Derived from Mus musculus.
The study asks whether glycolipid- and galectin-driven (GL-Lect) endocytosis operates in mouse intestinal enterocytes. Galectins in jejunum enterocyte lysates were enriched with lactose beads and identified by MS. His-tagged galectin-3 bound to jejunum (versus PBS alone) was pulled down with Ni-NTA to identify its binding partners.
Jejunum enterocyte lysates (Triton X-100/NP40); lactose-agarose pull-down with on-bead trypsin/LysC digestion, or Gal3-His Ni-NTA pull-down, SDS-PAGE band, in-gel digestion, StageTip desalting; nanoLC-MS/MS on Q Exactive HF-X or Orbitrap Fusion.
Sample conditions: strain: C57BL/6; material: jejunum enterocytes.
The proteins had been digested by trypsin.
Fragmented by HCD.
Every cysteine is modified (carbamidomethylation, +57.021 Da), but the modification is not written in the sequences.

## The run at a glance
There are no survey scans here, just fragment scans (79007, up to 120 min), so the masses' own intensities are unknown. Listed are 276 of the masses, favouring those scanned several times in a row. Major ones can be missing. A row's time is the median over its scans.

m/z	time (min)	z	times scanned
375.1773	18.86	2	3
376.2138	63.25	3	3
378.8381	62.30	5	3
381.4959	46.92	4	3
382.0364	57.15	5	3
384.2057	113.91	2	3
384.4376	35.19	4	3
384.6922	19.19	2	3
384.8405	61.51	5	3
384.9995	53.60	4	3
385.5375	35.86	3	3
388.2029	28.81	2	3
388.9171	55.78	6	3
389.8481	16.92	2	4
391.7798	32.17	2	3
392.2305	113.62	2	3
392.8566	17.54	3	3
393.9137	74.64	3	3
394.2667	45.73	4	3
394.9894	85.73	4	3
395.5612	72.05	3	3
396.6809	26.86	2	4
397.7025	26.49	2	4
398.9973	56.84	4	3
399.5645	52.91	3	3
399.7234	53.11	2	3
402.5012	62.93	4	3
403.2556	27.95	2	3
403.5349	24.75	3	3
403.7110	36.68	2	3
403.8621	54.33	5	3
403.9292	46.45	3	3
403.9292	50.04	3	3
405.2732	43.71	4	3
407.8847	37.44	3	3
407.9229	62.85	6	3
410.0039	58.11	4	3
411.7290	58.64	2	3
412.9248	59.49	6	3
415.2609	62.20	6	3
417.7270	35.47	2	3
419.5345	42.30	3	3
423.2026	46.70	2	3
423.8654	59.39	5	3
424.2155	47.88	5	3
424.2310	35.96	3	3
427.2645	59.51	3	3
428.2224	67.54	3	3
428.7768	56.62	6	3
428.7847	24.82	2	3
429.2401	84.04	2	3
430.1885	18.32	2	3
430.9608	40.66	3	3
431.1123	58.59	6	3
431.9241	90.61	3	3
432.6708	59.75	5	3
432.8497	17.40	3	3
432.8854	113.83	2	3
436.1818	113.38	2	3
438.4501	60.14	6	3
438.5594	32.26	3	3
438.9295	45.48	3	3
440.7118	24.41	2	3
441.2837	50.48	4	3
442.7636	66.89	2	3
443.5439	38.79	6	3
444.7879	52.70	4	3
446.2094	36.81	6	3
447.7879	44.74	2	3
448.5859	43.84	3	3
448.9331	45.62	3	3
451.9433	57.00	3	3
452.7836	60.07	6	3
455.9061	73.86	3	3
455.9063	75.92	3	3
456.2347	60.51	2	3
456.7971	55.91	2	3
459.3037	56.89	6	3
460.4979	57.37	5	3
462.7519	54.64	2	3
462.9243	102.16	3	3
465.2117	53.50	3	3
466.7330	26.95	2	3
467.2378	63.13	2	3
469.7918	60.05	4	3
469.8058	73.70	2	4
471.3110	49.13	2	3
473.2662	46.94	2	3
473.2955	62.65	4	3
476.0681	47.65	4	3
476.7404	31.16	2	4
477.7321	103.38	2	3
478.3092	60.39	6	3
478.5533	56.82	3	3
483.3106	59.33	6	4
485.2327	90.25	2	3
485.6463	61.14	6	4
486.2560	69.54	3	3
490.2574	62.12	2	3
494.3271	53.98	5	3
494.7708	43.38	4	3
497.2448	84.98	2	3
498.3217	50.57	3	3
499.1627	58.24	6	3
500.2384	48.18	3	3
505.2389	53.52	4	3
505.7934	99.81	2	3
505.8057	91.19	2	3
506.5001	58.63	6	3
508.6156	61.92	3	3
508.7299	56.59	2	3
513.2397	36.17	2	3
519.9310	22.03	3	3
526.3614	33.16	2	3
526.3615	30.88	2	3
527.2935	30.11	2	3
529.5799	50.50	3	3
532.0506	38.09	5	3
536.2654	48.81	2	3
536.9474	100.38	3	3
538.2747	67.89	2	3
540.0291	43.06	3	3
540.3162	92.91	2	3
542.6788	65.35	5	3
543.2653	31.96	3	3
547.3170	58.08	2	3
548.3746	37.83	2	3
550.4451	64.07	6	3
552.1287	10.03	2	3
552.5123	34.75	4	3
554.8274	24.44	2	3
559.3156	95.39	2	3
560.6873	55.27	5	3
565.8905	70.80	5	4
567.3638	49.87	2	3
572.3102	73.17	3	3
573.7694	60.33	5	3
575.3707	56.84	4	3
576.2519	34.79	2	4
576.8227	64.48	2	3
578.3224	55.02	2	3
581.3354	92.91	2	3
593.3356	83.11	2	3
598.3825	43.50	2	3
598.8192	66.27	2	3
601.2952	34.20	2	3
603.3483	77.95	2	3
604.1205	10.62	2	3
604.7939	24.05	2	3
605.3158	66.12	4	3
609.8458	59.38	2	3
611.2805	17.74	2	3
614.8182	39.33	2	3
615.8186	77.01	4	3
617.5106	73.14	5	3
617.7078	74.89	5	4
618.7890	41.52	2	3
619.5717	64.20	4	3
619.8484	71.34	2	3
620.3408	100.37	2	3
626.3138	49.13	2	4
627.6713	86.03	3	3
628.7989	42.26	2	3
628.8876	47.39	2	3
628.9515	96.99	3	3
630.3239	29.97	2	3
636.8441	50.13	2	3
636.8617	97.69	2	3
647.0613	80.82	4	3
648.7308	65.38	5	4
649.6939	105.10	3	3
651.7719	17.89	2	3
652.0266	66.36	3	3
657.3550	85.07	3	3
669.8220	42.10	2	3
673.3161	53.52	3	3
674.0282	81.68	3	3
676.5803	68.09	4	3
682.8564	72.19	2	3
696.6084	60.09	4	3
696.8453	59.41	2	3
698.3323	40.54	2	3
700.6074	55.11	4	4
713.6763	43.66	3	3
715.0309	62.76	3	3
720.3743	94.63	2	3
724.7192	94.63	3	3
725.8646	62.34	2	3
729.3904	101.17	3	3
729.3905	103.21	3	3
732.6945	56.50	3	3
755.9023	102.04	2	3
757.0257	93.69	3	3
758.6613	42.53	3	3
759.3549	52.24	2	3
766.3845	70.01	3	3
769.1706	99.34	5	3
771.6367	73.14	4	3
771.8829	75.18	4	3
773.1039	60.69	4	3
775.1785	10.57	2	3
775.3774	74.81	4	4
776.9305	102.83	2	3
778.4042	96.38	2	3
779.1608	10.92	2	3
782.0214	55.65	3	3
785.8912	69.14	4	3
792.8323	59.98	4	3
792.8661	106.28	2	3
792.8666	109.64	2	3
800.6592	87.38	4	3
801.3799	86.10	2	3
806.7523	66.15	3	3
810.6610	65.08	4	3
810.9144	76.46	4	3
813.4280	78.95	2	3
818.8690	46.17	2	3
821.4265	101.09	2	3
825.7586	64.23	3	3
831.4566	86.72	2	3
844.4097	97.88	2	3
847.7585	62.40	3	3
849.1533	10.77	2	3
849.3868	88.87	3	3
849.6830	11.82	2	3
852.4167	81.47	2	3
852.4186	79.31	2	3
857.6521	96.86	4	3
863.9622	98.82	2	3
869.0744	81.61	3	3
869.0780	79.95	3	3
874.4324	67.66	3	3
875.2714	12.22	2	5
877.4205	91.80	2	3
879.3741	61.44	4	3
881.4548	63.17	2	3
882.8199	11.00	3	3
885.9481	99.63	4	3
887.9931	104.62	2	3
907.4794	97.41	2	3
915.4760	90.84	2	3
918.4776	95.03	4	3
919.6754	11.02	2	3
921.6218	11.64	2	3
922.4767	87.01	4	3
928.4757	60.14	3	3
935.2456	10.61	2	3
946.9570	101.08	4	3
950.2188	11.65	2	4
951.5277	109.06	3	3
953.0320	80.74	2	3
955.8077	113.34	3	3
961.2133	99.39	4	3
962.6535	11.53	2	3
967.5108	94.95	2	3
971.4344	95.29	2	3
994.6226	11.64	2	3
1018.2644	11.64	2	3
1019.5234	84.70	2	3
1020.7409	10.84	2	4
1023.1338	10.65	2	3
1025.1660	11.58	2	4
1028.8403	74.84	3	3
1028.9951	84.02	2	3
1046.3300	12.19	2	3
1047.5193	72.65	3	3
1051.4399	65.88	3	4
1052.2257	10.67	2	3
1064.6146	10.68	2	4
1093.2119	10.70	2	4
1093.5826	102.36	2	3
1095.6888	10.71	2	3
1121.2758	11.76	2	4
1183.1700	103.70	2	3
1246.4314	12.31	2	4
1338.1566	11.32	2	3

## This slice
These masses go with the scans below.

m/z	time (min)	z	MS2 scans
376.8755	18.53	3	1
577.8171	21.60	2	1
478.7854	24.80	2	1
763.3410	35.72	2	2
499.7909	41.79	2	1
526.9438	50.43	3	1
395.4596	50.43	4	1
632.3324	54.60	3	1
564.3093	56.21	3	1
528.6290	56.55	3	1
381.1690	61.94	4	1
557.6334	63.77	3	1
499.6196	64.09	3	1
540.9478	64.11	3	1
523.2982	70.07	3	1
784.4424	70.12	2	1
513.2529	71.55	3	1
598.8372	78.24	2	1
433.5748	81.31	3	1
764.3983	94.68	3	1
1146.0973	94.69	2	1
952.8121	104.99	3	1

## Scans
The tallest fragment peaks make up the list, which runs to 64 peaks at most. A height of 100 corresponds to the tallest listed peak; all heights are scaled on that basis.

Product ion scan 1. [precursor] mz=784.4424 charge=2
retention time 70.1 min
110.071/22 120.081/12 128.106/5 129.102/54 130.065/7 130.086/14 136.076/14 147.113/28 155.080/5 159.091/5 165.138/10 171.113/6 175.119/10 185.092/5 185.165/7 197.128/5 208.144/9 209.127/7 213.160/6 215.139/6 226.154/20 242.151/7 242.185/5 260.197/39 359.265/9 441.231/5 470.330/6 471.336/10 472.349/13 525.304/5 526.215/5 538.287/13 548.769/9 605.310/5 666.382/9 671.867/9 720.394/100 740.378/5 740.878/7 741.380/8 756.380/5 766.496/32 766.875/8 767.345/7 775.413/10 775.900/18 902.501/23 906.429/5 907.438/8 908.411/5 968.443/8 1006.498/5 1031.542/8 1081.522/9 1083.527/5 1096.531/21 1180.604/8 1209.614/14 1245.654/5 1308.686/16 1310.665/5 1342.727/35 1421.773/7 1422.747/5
Match: KPPTLEPSMDIVLK (confidence 99%)
Identified fragments:
  147.113 y1+
  260.197 y2+
  359.265 y3+
  472.349 y4+
  902.501 y8+
  1031.542 y9+
  1342.727 y12+
  671.867 y12++
  720.394 y13++
  226.154 b2+
  666.382 b6+
  1096.531 b10+
  548.769 b10++
  1209.614 b11+
  605.310 b11++
  1308.686 b12+
  1421.773 b13+
  129.102 y1-H2O+
  130.086 y1-NH3+
  242.185 y2-H2O+
  1422.747 y13-NH3+
  208.144 b2-H2O+
  209.127 b2-NH3+
  185.092 int PS
  185.165 int IV-CO
  197.128 int TL-H2O
  213.160 int IV
  215.139 int TL
  441.231 int PTLE
  538.287 int PPTLE

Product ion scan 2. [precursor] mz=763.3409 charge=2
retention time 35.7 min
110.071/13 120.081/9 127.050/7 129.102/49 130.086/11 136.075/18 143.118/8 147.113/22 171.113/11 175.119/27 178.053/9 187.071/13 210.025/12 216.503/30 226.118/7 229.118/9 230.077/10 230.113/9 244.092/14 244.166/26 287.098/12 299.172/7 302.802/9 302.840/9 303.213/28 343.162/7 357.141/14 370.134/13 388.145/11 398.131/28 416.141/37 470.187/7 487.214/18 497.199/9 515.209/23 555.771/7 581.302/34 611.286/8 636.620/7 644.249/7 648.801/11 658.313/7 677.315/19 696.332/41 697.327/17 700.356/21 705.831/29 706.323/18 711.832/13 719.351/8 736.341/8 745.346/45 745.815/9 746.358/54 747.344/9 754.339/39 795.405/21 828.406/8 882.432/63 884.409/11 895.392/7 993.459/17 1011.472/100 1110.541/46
Match: N(+0.98)GGGEVESVDYDRK (confidence 99%)
Identified fragments:
  147.113 y1+
  303.213 y2+
  581.302 y4+
  696.332 y5+
  795.405 y6+
  882.432 y7+
  1011.472 y8+
  1110.541 y9+
  555.771 y9++
  648.801 y11++
  677.315 y12++
  705.831 y13++
  230.077 b3+
  287.098 b4+
  416.141 b5+
  515.209 b6+
  644.249 b7+
  129.102 y1-H2O+
  130.086 y1-NH3+
  993.459 y8-H2O+
  611.286 y10-H2O++
  398.131 b5-H2O+
  497.199 b6-H2O+
  388.145 a5+
  487.214 a6+
  754.339 p-H2O++
  187.071 int GE
  229.118 int EV
  244.092 int GGE
  343.162 int GGEV
  136.075 imm(Y)

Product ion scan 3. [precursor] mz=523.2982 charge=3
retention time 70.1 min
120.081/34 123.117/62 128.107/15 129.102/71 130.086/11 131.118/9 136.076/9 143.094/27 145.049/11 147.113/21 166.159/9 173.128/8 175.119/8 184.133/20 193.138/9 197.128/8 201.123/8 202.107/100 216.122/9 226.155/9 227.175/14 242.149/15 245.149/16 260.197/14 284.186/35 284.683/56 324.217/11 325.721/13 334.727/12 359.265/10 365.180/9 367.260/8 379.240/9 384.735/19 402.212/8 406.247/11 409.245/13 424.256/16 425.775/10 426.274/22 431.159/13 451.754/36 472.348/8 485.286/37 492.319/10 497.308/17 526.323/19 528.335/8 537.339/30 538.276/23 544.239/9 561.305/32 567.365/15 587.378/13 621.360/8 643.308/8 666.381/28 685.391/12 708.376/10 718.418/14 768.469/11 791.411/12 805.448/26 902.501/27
Same neutral mass as scan 1, in a different charge state and at about the same time. Recurring here: that scan's b2+, b6+, y1+, y2+, y3+, y4+ and y8+.
Match: KPPTLEPSMDIVLK (confidence 99%)
Identified fragments:
  147.113 y1+
  260.197 y2+
  359.265 y3+
  472.348 y4+
  587.378 y5+
  718.418 y6+
  805.448 y7+
  902.501 y8+
  451.754 y8++
  226.155 b2+
  424.256 b4+
  537.339 b5+
  666.381 b6+
  129.102 y1-H2O+
  130.086 y1-NH3+
  406.247 b4-H2O+
  409.245 int PPTL
  431.159 int PSMD
  544.239 int PSMDI
  643.308 int PSMDIV

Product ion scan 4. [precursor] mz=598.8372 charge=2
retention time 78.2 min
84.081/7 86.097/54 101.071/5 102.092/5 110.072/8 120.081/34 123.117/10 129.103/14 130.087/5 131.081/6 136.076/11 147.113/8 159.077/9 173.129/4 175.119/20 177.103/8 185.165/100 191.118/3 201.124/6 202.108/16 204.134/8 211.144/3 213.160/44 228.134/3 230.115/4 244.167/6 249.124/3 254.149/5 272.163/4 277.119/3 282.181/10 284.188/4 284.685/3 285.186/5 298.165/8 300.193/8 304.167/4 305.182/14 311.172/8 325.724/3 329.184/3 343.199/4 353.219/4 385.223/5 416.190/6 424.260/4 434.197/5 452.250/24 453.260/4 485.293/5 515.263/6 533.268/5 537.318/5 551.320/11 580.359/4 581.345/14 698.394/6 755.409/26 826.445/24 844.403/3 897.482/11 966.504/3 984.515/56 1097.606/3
Match: VLSAAGFVFTGK (confidence 99%)
Identified fragments:
  147.113 y1+
  204.134 y2+
  305.182 y3+
  452.250 y4+
  551.320 y5+
  698.394 y6+
  755.409 y7+
  826.445 y8+
  897.482 y9+
  984.515 y10+
  1097.606 y11+
  213.160 b2+
  300.193 b3+
  129.103 y1-H2O+
  130.087 y1-NH3+
  966.504 y10-H2O+
  282.181 b3-H2O+
  353.219 b4-H2O+
  424.260 b5-H2O+
  185.165 a2+
  131.081 int SA-CO
  159.077 int SA
  173.129 int LS-CO
  201.124 int LS
  230.115 int SAA
  249.124 int FT
  254.149 int LSA-H2O
  272.163 int LSA
  304.167 int GFV
  343.199 int LSAA
  84.081 imm(K-NH3)
  86.097 imm(L/I)
  120.081 imm(F)

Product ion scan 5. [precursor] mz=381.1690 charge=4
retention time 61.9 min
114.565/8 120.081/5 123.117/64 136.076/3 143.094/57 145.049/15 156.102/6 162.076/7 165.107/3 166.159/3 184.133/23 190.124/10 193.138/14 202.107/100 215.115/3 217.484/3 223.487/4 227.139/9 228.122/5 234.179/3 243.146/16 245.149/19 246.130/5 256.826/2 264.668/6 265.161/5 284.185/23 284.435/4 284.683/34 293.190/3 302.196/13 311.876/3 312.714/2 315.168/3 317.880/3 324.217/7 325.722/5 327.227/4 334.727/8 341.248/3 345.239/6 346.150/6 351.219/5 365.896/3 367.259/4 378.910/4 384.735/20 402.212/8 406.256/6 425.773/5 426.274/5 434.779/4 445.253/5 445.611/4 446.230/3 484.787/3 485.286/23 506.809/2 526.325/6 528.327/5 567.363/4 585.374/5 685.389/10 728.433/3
Match: unknown

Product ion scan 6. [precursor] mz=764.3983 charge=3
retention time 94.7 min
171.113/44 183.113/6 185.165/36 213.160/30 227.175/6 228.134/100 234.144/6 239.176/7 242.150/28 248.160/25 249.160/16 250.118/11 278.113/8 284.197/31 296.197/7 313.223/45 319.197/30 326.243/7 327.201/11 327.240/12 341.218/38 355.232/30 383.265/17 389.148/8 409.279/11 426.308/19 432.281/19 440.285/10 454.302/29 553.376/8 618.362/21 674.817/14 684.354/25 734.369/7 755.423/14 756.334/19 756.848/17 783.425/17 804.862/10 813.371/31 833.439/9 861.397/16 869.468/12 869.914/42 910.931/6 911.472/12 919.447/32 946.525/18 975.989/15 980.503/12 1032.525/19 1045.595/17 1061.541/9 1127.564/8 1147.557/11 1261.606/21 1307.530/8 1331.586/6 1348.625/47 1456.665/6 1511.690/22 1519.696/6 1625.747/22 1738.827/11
Match: VAGLLVLNYSNDYNHWLATK (confidence 99%)
Identified fragments:
  248.160 y2+
  319.197 y3+
  432.281 y4+
  618.362 y5+
  755.423 y6+
  869.468 y7+
  1032.525 y8+
  1147.557 y9+
  1261.606 y10+
  1348.625 y11+
  674.817 y11++
  1511.690 y12+
  1625.747 y13+
  813.371 y13++
  1738.827 y14+
  869.914 y14++
  919.447 y15++
  975.989 y16++
  171.113 b2+
  228.134 b3+
  341.218 b4+
  454.302 b5+
  553.376 b6+
  804.862 y13-NH3++
  861.397 y14-NH3++
  910.931 y15-NH3++
  313.223 a4+
  426.308 a5+
  185.165 int LV-CO
  213.160 int LV
  227.175 int LL
  242.150 int AGL
  250.118 int NY-CO
  278.113 int NY
  284.197 int GLL
  326.243 int LLV
  327.201 int VLN
  355.232 int AGLL
  383.265 int GLLV
  440.285 int LVLN

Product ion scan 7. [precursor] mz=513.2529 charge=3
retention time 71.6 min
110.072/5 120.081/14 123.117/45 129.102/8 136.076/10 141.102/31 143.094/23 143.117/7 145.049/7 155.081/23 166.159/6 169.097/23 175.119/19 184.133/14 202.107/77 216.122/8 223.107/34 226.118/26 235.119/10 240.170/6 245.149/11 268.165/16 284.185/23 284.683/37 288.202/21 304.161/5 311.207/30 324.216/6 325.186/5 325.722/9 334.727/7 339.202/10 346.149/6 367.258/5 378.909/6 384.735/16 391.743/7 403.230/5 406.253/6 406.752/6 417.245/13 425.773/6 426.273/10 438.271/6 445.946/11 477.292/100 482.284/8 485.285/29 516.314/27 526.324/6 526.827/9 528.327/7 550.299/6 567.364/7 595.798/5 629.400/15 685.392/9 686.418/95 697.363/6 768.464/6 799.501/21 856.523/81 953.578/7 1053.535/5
Match: SYPHEVQFFDLR (confidence 90%)
Identified fragments:
  175.119 y1+
  288.202 y2+
  403.230 y3+
  550.299 y4+
  697.363 y5+
  1053.535 y8+
  595.798 y9++
  223.107 a2+
  110.072 imm(H)
  120.081 imm(F)
  136.076 imm(Y)

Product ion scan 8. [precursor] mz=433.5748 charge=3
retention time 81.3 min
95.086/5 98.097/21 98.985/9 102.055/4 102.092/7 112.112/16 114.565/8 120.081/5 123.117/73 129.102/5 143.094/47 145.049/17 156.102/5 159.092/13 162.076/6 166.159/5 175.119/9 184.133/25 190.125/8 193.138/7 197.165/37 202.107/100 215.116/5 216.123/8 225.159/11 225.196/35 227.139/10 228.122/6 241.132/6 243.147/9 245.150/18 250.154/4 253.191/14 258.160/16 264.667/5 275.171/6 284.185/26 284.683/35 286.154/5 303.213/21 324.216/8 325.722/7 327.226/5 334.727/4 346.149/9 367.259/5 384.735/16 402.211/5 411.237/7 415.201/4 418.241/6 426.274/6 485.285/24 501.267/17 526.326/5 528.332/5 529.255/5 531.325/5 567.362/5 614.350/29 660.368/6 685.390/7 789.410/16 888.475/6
Match: (+26.02)-VVWVEEIDKR (confidence 35%); or (+26.02)-VVWVEELDKR (confidence 35%)
I/L variants: identical fragment masses.
Identified fragments, taking the likeliest candidate:
  175.119 y1+
  303.213 y2+
  418.241 y3+
  531.325 y4+
  660.368 y5+
  789.410 y6+
  888.475 y7+
  225.159 b2+
  411.237 b3+
  98.097 a1+
  197.165 a2+
  102.055 imm(E)
  159.092 imm(W)

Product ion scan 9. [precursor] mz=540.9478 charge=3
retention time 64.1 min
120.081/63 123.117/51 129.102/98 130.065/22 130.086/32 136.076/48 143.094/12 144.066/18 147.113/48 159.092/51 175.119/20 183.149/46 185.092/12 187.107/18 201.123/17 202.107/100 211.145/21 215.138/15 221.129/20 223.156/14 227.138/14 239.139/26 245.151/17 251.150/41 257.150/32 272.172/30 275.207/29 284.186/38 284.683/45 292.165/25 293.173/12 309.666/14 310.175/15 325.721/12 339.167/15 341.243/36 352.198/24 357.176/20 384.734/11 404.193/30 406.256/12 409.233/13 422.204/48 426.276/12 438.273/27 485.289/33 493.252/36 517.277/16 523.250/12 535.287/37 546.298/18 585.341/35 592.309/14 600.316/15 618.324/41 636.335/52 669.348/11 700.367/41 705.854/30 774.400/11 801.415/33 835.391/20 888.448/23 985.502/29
Match: (+42.01)-EIHLTPSTDFYKK (confidence 75%)
Identified fragments:
  147.113 y1+
  275.207 y2+
  438.273 y3+
  585.341 y4+
  293.173 y4++
  700.367 y5+
  801.415 y6+
  888.448 y7+
  985.502 y8+
  493.252 y8++
  600.316 y10++
  422.204 b3+
  535.287 b4+
  636.335 b5+
  129.102 y1-H2O+
  130.086 y1-NH3+
  404.193 b3-H2O+
  517.277 b4-H2O+
  618.324 b5-H2O+
  309.666 b5-H2O++
  144.066 a1+
  257.150 a2+
  185.092 int PS
  215.138 int LT
  223.156 int IH-CO
  251.150 int IH
  292.165 int YK
  352.198 int HLT
  120.081 imm(F)
  136.076 imm(Y)

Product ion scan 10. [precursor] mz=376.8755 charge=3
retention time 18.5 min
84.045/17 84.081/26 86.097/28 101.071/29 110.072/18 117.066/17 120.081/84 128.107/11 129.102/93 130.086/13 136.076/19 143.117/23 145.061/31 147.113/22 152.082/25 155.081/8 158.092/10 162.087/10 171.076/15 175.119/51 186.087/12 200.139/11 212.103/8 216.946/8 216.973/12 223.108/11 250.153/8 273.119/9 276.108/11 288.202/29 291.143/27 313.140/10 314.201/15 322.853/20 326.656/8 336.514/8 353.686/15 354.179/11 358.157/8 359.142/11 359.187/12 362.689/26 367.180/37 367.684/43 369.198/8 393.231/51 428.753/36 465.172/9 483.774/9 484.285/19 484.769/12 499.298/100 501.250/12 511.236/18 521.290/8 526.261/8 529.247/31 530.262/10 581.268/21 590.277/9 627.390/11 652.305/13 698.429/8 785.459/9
Match: SGQASAKPNLR (confidence 99%)
Identified fragments:
  175.119 y1+
  288.202 y2+
  499.298 y4+
  250.153 y4++
  627.390 y5+
  314.201 y5++
  698.429 y6+
  785.459 y7+
  393.231 y7++
  428.753 y8++
  521.290 y10++
  145.061 b2+
  273.119 b3+
  158.092 y1-NH3+
  483.774 y9-H2O++
  117.066 a2+
  84.045 imm(Q-NH3)
  84.081 imm(K-NH3)
  86.097 imm(L/I)
  101.071 imm(Q)

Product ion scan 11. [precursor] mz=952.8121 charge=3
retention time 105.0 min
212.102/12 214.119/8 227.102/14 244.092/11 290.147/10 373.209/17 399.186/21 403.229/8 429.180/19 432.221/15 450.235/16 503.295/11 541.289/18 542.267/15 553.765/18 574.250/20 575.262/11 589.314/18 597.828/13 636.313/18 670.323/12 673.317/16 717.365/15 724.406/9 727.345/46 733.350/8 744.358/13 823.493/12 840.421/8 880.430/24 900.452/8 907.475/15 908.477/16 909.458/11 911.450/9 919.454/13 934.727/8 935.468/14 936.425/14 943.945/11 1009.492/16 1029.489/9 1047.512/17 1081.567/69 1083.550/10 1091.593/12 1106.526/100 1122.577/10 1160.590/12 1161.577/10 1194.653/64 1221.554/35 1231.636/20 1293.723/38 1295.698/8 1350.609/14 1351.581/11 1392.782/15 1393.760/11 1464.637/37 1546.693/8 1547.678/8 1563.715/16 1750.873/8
Match: AVVIHGFVEELVVNEDPEYQWIDR (confidence 99%)
Identified fragments:
  290.147 y2+
  403.229 y3+
  589.314 y4+
  717.365 y5+
  880.430 y6+
  1106.526 y8+
  553.765 y8++
  1221.554 y9+
  1350.609 y10+
  1464.637 y11+
  1563.715 y12+
  724.406 b7+
  823.493 b8+
  1081.567 b10+
  541.289 b10++
  1194.653 b11+
  597.828 b11++
  1293.723 b12+
  1392.782 b13+
  1750.873 b16+
  1546.693 y12-NH3+
  943.945 y15-H2O++
  214.119 int VN
  227.102 int PE
  244.092 int NE

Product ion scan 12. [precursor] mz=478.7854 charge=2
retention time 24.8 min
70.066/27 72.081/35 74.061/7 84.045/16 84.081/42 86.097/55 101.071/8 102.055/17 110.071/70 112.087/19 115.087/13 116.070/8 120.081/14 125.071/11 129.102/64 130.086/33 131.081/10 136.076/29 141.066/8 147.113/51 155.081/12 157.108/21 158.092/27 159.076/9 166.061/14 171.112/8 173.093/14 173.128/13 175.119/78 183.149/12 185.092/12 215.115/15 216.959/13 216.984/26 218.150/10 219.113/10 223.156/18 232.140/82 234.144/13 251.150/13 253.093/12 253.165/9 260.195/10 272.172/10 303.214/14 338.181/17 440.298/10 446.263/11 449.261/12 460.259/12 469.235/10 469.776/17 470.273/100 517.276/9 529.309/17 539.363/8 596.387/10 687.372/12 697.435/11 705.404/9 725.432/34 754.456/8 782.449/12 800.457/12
Match: RIAVVGEGR (confidence 99%)
Identified fragments:
  175.119 y1+
  232.140 y2+
  517.276 y5+
  687.372 y7+
  800.457 y8+
  440.298 b4+
  539.363 b5+
  596.387 b6+
  725.432 b7+
  782.449 b8+
  157.108 y1-H2O+
  158.092 y1-NH3+
  215.115 y2-NH3+
  253.165 b2-NH3+
  697.435 a7+
  754.456 a8+
  469.776 p-H2O++
  470.273 p-NH3++
  72.081 imm(V)
  84.045 imm(E-H2O)
  86.097 imm(L/I)
  102.055 imm(E)
  112.087 imm(R-NH3)

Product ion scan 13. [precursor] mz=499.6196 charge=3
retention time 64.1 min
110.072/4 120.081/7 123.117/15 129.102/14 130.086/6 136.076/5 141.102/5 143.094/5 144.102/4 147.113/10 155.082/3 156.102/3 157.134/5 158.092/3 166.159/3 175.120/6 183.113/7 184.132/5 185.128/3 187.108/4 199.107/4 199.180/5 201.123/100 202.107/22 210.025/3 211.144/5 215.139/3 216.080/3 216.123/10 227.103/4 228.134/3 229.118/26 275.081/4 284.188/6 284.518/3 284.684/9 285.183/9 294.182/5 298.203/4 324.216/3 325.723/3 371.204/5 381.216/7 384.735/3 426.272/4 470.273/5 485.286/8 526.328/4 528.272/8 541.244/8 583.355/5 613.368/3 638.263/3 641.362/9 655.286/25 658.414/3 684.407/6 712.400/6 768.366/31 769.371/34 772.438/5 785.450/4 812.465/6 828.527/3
Match: (+42.01)-RLESIATTLVSHK (confidence 35%)
Identified fragments:
  147.113 y1+
  371.204 y3+
  470.273 y4+
  583.355 y5+
  684.407 y6+
  785.450 y7+
  485.286 y9++
  528.272 b4+
  641.362 b5+
  712.400 b6+
  129.102 y1-H2O+
  130.086 y1-NH3+
  613.368 a5+
  110.072 imm(H)

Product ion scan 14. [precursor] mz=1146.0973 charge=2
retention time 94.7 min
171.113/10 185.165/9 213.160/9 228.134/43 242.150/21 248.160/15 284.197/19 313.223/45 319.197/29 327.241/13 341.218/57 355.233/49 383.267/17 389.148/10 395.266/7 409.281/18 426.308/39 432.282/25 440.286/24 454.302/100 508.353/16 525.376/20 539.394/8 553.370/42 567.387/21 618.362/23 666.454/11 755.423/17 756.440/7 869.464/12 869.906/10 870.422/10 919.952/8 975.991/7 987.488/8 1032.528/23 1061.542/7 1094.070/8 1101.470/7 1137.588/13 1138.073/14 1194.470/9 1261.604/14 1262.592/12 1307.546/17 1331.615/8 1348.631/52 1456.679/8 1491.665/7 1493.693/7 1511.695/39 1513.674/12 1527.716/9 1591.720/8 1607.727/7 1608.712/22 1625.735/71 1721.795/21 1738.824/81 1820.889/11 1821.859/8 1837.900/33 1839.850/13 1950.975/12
The same neutral mass as scan 6, in a different charge state and at about the same time. The peaks in common include scan 6's y8+, y10+, y11+, y12+, y13+, y14+, y14++ and y16++.
Match: VAGLLVLNYSNDYNHWLATK (confidence 99%)
Identified fragments:
  248.160 y2+
  319.197 y3+
  432.282 y4+
  618.362 y5+
  755.423 y6+
  869.464 y7+
  1032.528 y8+
  1261.604 y10+
  1348.631 y11+
  1511.695 y12+
  1625.735 y13+
  1738.824 y14+
  869.906 y14++
  1837.900 y15+
  1950.975 y16+
  975.991 y16++
  171.113 b2+
  228.134 b3+
  341.218 b4+
  454.302 b5+
  553.370 b6+
  666.454 b7+
  1331.615 y11-NH3+
  1493.693 y12-H2O+
  1607.727 y13-H2O+
  1608.712 y13-NH3+
  1721.795 y14-NH3+
  313.223 a4+
  426.308 a5+
  525.376 a6+
  1137.588 p-NH3++
  185.165 int LV-CO
  213.160 int LV
  242.150 int AGL
  284.197 int GLL
  355.233 int AGLL
  383.267 int GLLV
  440.286 int LVLN

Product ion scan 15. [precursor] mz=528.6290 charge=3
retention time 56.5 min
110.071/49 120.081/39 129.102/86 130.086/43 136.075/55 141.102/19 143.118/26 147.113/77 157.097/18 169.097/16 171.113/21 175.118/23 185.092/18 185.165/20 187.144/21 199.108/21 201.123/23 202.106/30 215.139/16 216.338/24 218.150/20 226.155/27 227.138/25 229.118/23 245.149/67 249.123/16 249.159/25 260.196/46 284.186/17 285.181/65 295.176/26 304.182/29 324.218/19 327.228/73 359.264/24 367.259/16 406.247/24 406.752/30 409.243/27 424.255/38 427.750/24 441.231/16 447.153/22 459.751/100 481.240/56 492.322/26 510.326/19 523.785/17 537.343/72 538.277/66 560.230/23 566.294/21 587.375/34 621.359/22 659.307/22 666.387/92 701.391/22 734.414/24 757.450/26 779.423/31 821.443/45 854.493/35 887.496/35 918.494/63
Relative to scan 3, this peptide measures about 15.99 Da heavier. Shared peaks include that scan's b2+, b4+, b5+, b6+, y1+, y2+, y3+ and y5+. Moved by the same mass, divided by the ion's charge: scan 3's y6+ to 734.414, y7+ to 821.443, y8+ to 918.494, y8++ to 459.751.
Match: KPPTLEPSM(+15.99)DIVLK (confidence 99%)
Identified fragments:
  147.113 y1+
  260.196 y2+
  359.264 y3+
  587.375 y5+
  734.414 y6+
  821.443 y7+
  918.494 y8+
  459.751 y8++
  226.155 b2+
  424.255 b4+
  537.343 b5+
  666.387 b6+
  129.102 y1-H2O+
  130.086 y1-NH3+
  757.450 y7-CH4SO+
  854.493 y8-CH4SO+
  427.750 y8-CH4SO++
  406.247 b4-H2O+
  409.243 int PPTL
  441.231 int PTLE
  447.153 int PSM(+15.99)D
  659.307 int PSM(+15.99)DIV

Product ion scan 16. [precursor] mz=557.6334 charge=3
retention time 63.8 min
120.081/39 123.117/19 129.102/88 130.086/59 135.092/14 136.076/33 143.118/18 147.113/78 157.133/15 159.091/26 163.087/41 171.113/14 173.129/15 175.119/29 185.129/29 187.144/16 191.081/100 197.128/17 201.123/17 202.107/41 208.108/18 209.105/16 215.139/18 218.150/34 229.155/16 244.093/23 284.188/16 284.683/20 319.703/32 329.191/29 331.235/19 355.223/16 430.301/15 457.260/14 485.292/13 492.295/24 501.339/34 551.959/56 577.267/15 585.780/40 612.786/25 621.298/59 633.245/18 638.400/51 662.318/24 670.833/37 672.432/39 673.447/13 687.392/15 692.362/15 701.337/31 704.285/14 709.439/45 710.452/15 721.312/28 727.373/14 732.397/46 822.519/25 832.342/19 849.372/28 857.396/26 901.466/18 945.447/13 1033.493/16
Match: unidentified

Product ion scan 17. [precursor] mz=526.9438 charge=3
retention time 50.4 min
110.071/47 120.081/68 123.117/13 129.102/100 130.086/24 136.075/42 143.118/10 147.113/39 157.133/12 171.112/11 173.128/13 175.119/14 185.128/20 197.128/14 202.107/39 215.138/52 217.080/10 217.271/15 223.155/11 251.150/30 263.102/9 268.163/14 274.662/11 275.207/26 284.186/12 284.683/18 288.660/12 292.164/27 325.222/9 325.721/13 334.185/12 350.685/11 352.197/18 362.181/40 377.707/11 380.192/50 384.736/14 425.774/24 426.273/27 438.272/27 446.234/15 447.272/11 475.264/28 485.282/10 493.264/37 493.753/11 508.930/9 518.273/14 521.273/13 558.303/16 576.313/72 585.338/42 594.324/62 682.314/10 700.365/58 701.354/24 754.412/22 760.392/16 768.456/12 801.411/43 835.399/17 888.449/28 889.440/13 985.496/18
Match: EIHLTPSTDFYKK (confidence 99%)
Identified fragments:
  147.113 y1+
  275.207 y2+
  438.272 y3+
  585.338 y4+
  700.365 y5+
  350.685 y5++
  801.411 y6+
  888.449 y7+
  985.496 y8+
  446.234 y11+++
  380.192 b3+
  594.324 b5+
  129.102 y1-H2O+
  130.086 y1-NH3+
  362.181 b3-H2O+
  475.264 b4-H2O+
  576.313 b5-H2O+
  288.660 b5-H2O++
  760.392 b7-H2O+
  215.138 a2+
  352.197 a3+
  217.080 int TD
  223.155 int IH-CO
  251.150 int IH
  263.102 int DF
  292.164 int YK
  110.071 imm(H)
  120.081 imm(F)
  136.075 imm(Y)

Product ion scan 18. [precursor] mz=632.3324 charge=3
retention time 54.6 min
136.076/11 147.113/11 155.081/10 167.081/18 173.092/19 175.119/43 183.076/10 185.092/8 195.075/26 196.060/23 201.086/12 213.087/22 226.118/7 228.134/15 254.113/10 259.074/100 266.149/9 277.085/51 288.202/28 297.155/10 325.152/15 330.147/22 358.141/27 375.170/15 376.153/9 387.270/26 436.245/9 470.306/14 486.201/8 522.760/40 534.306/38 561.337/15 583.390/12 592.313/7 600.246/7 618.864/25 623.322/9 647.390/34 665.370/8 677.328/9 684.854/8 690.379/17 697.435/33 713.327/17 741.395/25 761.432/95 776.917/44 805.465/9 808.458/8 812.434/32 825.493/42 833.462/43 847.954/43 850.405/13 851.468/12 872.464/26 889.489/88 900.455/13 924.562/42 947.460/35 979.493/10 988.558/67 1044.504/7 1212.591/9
Match: EAAAALRPAPPCESLVSR (confidence 99%)
Identified fragments:
  175.119 y1+
  561.337 y5+
  690.379 y6+
  850.405 y7+
  947.460 y8+
  1044.504 y9+
  522.760 y9++
  1212.591 y11+
  684.854 y12++
  741.395 y13++
  776.917 y14++
  812.434 y15++
  847.954 y16++
  201.086 b2+
  851.468 b9+
  183.076 b2-H2O+
  254.113 b3-H2O+
  325.152 b4-H2O+
  665.370 b7-H2O+
  833.462 b9-H2O+
  173.092 a2+
  266.149 int PAP
Further peaks fit a co-eluting peptide: EM(+15.99)VQNLM(+15.99)VLR, 2+, precursor 632.82. Ions: b2+ 277.085, y2+ 288.202, b3+ 376.153, y3+ 387.270, y4+ 534.306, y5+ 647.390, y6+ 761.432, y7+ 889.489, y8+ 988.558

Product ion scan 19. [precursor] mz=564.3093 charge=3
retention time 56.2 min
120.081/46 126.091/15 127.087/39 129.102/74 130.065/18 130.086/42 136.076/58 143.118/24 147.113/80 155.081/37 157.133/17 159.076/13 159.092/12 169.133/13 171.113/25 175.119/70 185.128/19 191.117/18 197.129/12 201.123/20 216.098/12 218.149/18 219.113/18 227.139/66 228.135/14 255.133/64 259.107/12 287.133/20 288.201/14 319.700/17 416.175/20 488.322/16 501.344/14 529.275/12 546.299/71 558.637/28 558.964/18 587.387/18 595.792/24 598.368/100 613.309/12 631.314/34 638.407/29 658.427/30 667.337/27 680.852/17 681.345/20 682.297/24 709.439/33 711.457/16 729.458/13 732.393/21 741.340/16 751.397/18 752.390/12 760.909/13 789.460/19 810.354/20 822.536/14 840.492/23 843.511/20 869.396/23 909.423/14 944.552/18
Match: (+42.01)-KGPEDTAQLAHAVLAK (confidence 90%)
Identified fragments:
  147.113 y1+
  218.149 y2+
  501.344 y5+
  638.407 y6+
  319.700 y6++
  709.439 y7+
  822.536 y8+
  732.393 y14++
  760.909 y15++
  171.113 b1+
  228.135 b2+
  741.340 b7+
  869.396 b8+
  595.792 b11++
  631.314 b12++
  680.852 b13++
  129.102 y1-H2O+
  130.086 y1-NH3+
  201.123 y2-NH3+
  752.390 y15-NH3++
  143.118 a1+
  558.637 p-NH3+++
  416.175 int DTAQ

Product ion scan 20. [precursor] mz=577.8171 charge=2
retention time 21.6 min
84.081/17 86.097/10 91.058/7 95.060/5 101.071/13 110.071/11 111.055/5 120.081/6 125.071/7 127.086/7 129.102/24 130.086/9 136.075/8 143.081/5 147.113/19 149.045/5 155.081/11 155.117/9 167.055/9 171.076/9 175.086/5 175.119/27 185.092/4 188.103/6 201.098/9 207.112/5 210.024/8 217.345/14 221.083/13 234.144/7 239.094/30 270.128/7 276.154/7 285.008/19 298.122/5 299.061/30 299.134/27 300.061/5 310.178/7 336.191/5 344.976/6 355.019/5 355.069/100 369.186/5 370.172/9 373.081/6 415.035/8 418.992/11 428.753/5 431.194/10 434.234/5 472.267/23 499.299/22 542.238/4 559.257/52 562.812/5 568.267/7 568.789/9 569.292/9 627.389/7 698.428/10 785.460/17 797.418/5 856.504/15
Against scan 10, the neutral mass is about 26.01 Da heavier. The peaks in common include that scan's y1+, y4+, y5+, y6+, y7+ and y8++. Moved by the same mass: that scan's b2+ to 171.076, b3+ to 299.134.
Match: (+26.02)-SGQASAKPNLR (confidence 80%)
Identified fragments:
  175.119 y1+
  499.299 y4+
  627.389 y5+
  698.428 y6+
  785.460 y7+
  856.504 y8+
  428.753 y8++
  171.076 b2+
  299.134 b3+
  370.172 b4+
  143.081 a2+
  84.081 imm(K-NH3)
  86.097 imm(L/I)
  101.071 imm(Q)

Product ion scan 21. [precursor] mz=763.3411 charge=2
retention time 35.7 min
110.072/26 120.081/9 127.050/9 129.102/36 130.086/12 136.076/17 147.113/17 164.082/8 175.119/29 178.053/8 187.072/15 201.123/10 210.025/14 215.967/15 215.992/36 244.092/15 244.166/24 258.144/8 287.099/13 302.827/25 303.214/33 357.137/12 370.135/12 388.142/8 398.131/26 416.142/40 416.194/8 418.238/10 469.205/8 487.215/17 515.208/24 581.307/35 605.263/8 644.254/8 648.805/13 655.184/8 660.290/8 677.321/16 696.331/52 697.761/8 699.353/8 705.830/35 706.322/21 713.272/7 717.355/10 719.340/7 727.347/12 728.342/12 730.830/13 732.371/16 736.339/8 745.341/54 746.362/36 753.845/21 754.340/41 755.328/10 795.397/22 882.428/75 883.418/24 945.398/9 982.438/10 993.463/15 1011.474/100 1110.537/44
The same precursor as scan 2 and at about the same time. Shared peaks include that scan's y5+, y6+, y7+, y8+, y9+, y11++, y12++ and y13++.
Match: N(+0.98)GGGEVESVDYDRK (confidence 99%)
Identified fragments:
  147.113 y1+
  303.214 y2+
  418.238 y3+
  581.307 y4+
  696.331 y5+
  795.397 y6+
  882.428 y7+
  1011.474 y8+
  1110.537 y9+
  648.805 y11++
  677.321 y12++
  705.830 y13++
  287.099 b4+
  416.142 b5+
  515.208 b6+
  644.254 b7+
  129.102 y1-H2O+
  130.086 y1-NH3+
  993.463 y8-H2O+
  398.131 b5-H2O+
  713.272 b8-H2O+
  487.215 a6+
  754.340 p-H2O++
  187.072 int GE
  244.092 int GGE
  136.076 imm(Y)

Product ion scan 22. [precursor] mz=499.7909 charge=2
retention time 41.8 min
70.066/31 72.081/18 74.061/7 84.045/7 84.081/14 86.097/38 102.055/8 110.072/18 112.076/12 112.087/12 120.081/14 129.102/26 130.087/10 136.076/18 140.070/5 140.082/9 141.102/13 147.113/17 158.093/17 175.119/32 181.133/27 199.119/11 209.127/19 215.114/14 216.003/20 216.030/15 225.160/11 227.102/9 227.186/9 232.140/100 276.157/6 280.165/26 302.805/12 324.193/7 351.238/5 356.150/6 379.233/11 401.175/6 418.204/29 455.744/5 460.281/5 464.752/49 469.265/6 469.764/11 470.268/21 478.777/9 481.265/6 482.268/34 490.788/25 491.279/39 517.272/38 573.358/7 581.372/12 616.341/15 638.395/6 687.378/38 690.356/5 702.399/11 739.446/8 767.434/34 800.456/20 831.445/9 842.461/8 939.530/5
Against scan 12, the neutral mass is about 42.01 Da heavier. The peaks in common include that scan's y1+, y2+, y5+, y7+ and y8+. Moved by the same mass: scan 12's b5+ to 581.372, b6+ to 638.395, b7+ to 767.434.
Match: (+42.01)-RIAVVGEGR (confidence 90%)
Identified fragments:
  175.119 y1+
  232.140 y2+
  418.204 y4+
  517.272 y5+
  616.341 y6+
  687.378 y7+
  800.456 y8+
  199.119 b1+
  581.372 b5+
  638.395 b6+
  767.434 b7+
  158.093 y1-NH3+
  215.114 y2-NH3+
  401.175 y4-NH3+
  739.446 a7+
  490.788 p-H2O++
  491.279 p-NH3++
  72.081 imm(V)
  84.045 imm(E-H2O)
  86.097 imm(L/I)
  102.055 imm(E)
  112.087 imm(R-NH3)

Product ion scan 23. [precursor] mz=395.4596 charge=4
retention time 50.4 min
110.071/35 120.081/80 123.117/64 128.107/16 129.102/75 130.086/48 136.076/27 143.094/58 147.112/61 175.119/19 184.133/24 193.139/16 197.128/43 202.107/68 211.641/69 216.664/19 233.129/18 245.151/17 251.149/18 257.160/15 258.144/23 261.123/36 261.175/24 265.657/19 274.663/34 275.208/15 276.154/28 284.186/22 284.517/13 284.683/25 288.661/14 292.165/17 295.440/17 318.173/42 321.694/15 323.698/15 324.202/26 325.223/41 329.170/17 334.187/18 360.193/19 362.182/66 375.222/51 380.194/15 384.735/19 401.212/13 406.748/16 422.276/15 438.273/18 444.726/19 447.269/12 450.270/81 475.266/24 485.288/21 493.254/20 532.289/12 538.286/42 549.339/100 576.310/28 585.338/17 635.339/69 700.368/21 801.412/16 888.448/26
The same neutral mass as scan 17, in a different charge state and at about the same time. Shared peaks include that scan's b3+, y1+, y2+, y3+, y4+, y5+, y6+ and y7+.
Match: EIHLTPSTDFYKK (confidence 99%)
Identified fragments:
  147.112 y1+
  275.208 y2+
  438.273 y3+
  585.338 y4+
  700.368 y5+
  801.412 y6+
  401.212 y6++
  888.448 y7+
  444.726 y7++
  493.254 y8++
  329.170 y8+++
  380.194 b3+
  129.102 y1-H2O+
  130.086 y1-NH3+
  362.182 b3-H2O+
  475.266 b4-H2O+
  576.310 b5-H2O+
  288.661 b5-H2O++
  110.071 imm(H)
  120.081 imm(F)
  136.076 imm(Y)

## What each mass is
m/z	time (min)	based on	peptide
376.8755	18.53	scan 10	SGQASAKPNLR
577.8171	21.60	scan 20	(+26.02)-SGQASAKPNLR (uncertain)
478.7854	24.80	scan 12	RIAVVGEGR
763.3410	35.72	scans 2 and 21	N(+0.98)GGGEVESVDYDRK
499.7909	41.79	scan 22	(+42.01)-RIAVVGEGR
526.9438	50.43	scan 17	EIHLTPSTDFYKK
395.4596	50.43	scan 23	EIHLTPSTDFYKK
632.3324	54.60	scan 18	EAAAALRPAPPCESLVSR
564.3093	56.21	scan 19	(+42.01)-KGPEDTAQLAHAVLAK
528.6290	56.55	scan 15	KPPTLEPSM(+15.99)DIVLK
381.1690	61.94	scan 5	not assigned
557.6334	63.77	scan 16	not assigned
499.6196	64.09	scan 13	(+42.01)-RLESIATTLVSHK (only a guess)
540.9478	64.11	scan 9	(+42.01)-EIHLTPSTDFYKK (uncertain)
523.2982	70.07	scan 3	KPPTLEPSMDIVLK
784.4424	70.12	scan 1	KPPTLEPSMDIVLK
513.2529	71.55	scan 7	SYPHEVQFFDLR
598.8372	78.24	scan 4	VLSAAGFVFTGK
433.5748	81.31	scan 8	(+26.02)-VVWVEEIDKR (only a guess)
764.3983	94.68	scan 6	VAGLLVLNYSNDYNHWLATK
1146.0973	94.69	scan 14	VAGLLVLNYSNDYNHWLATK
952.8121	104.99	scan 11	AVVIHGFVEELVVNEDPEYQWIDR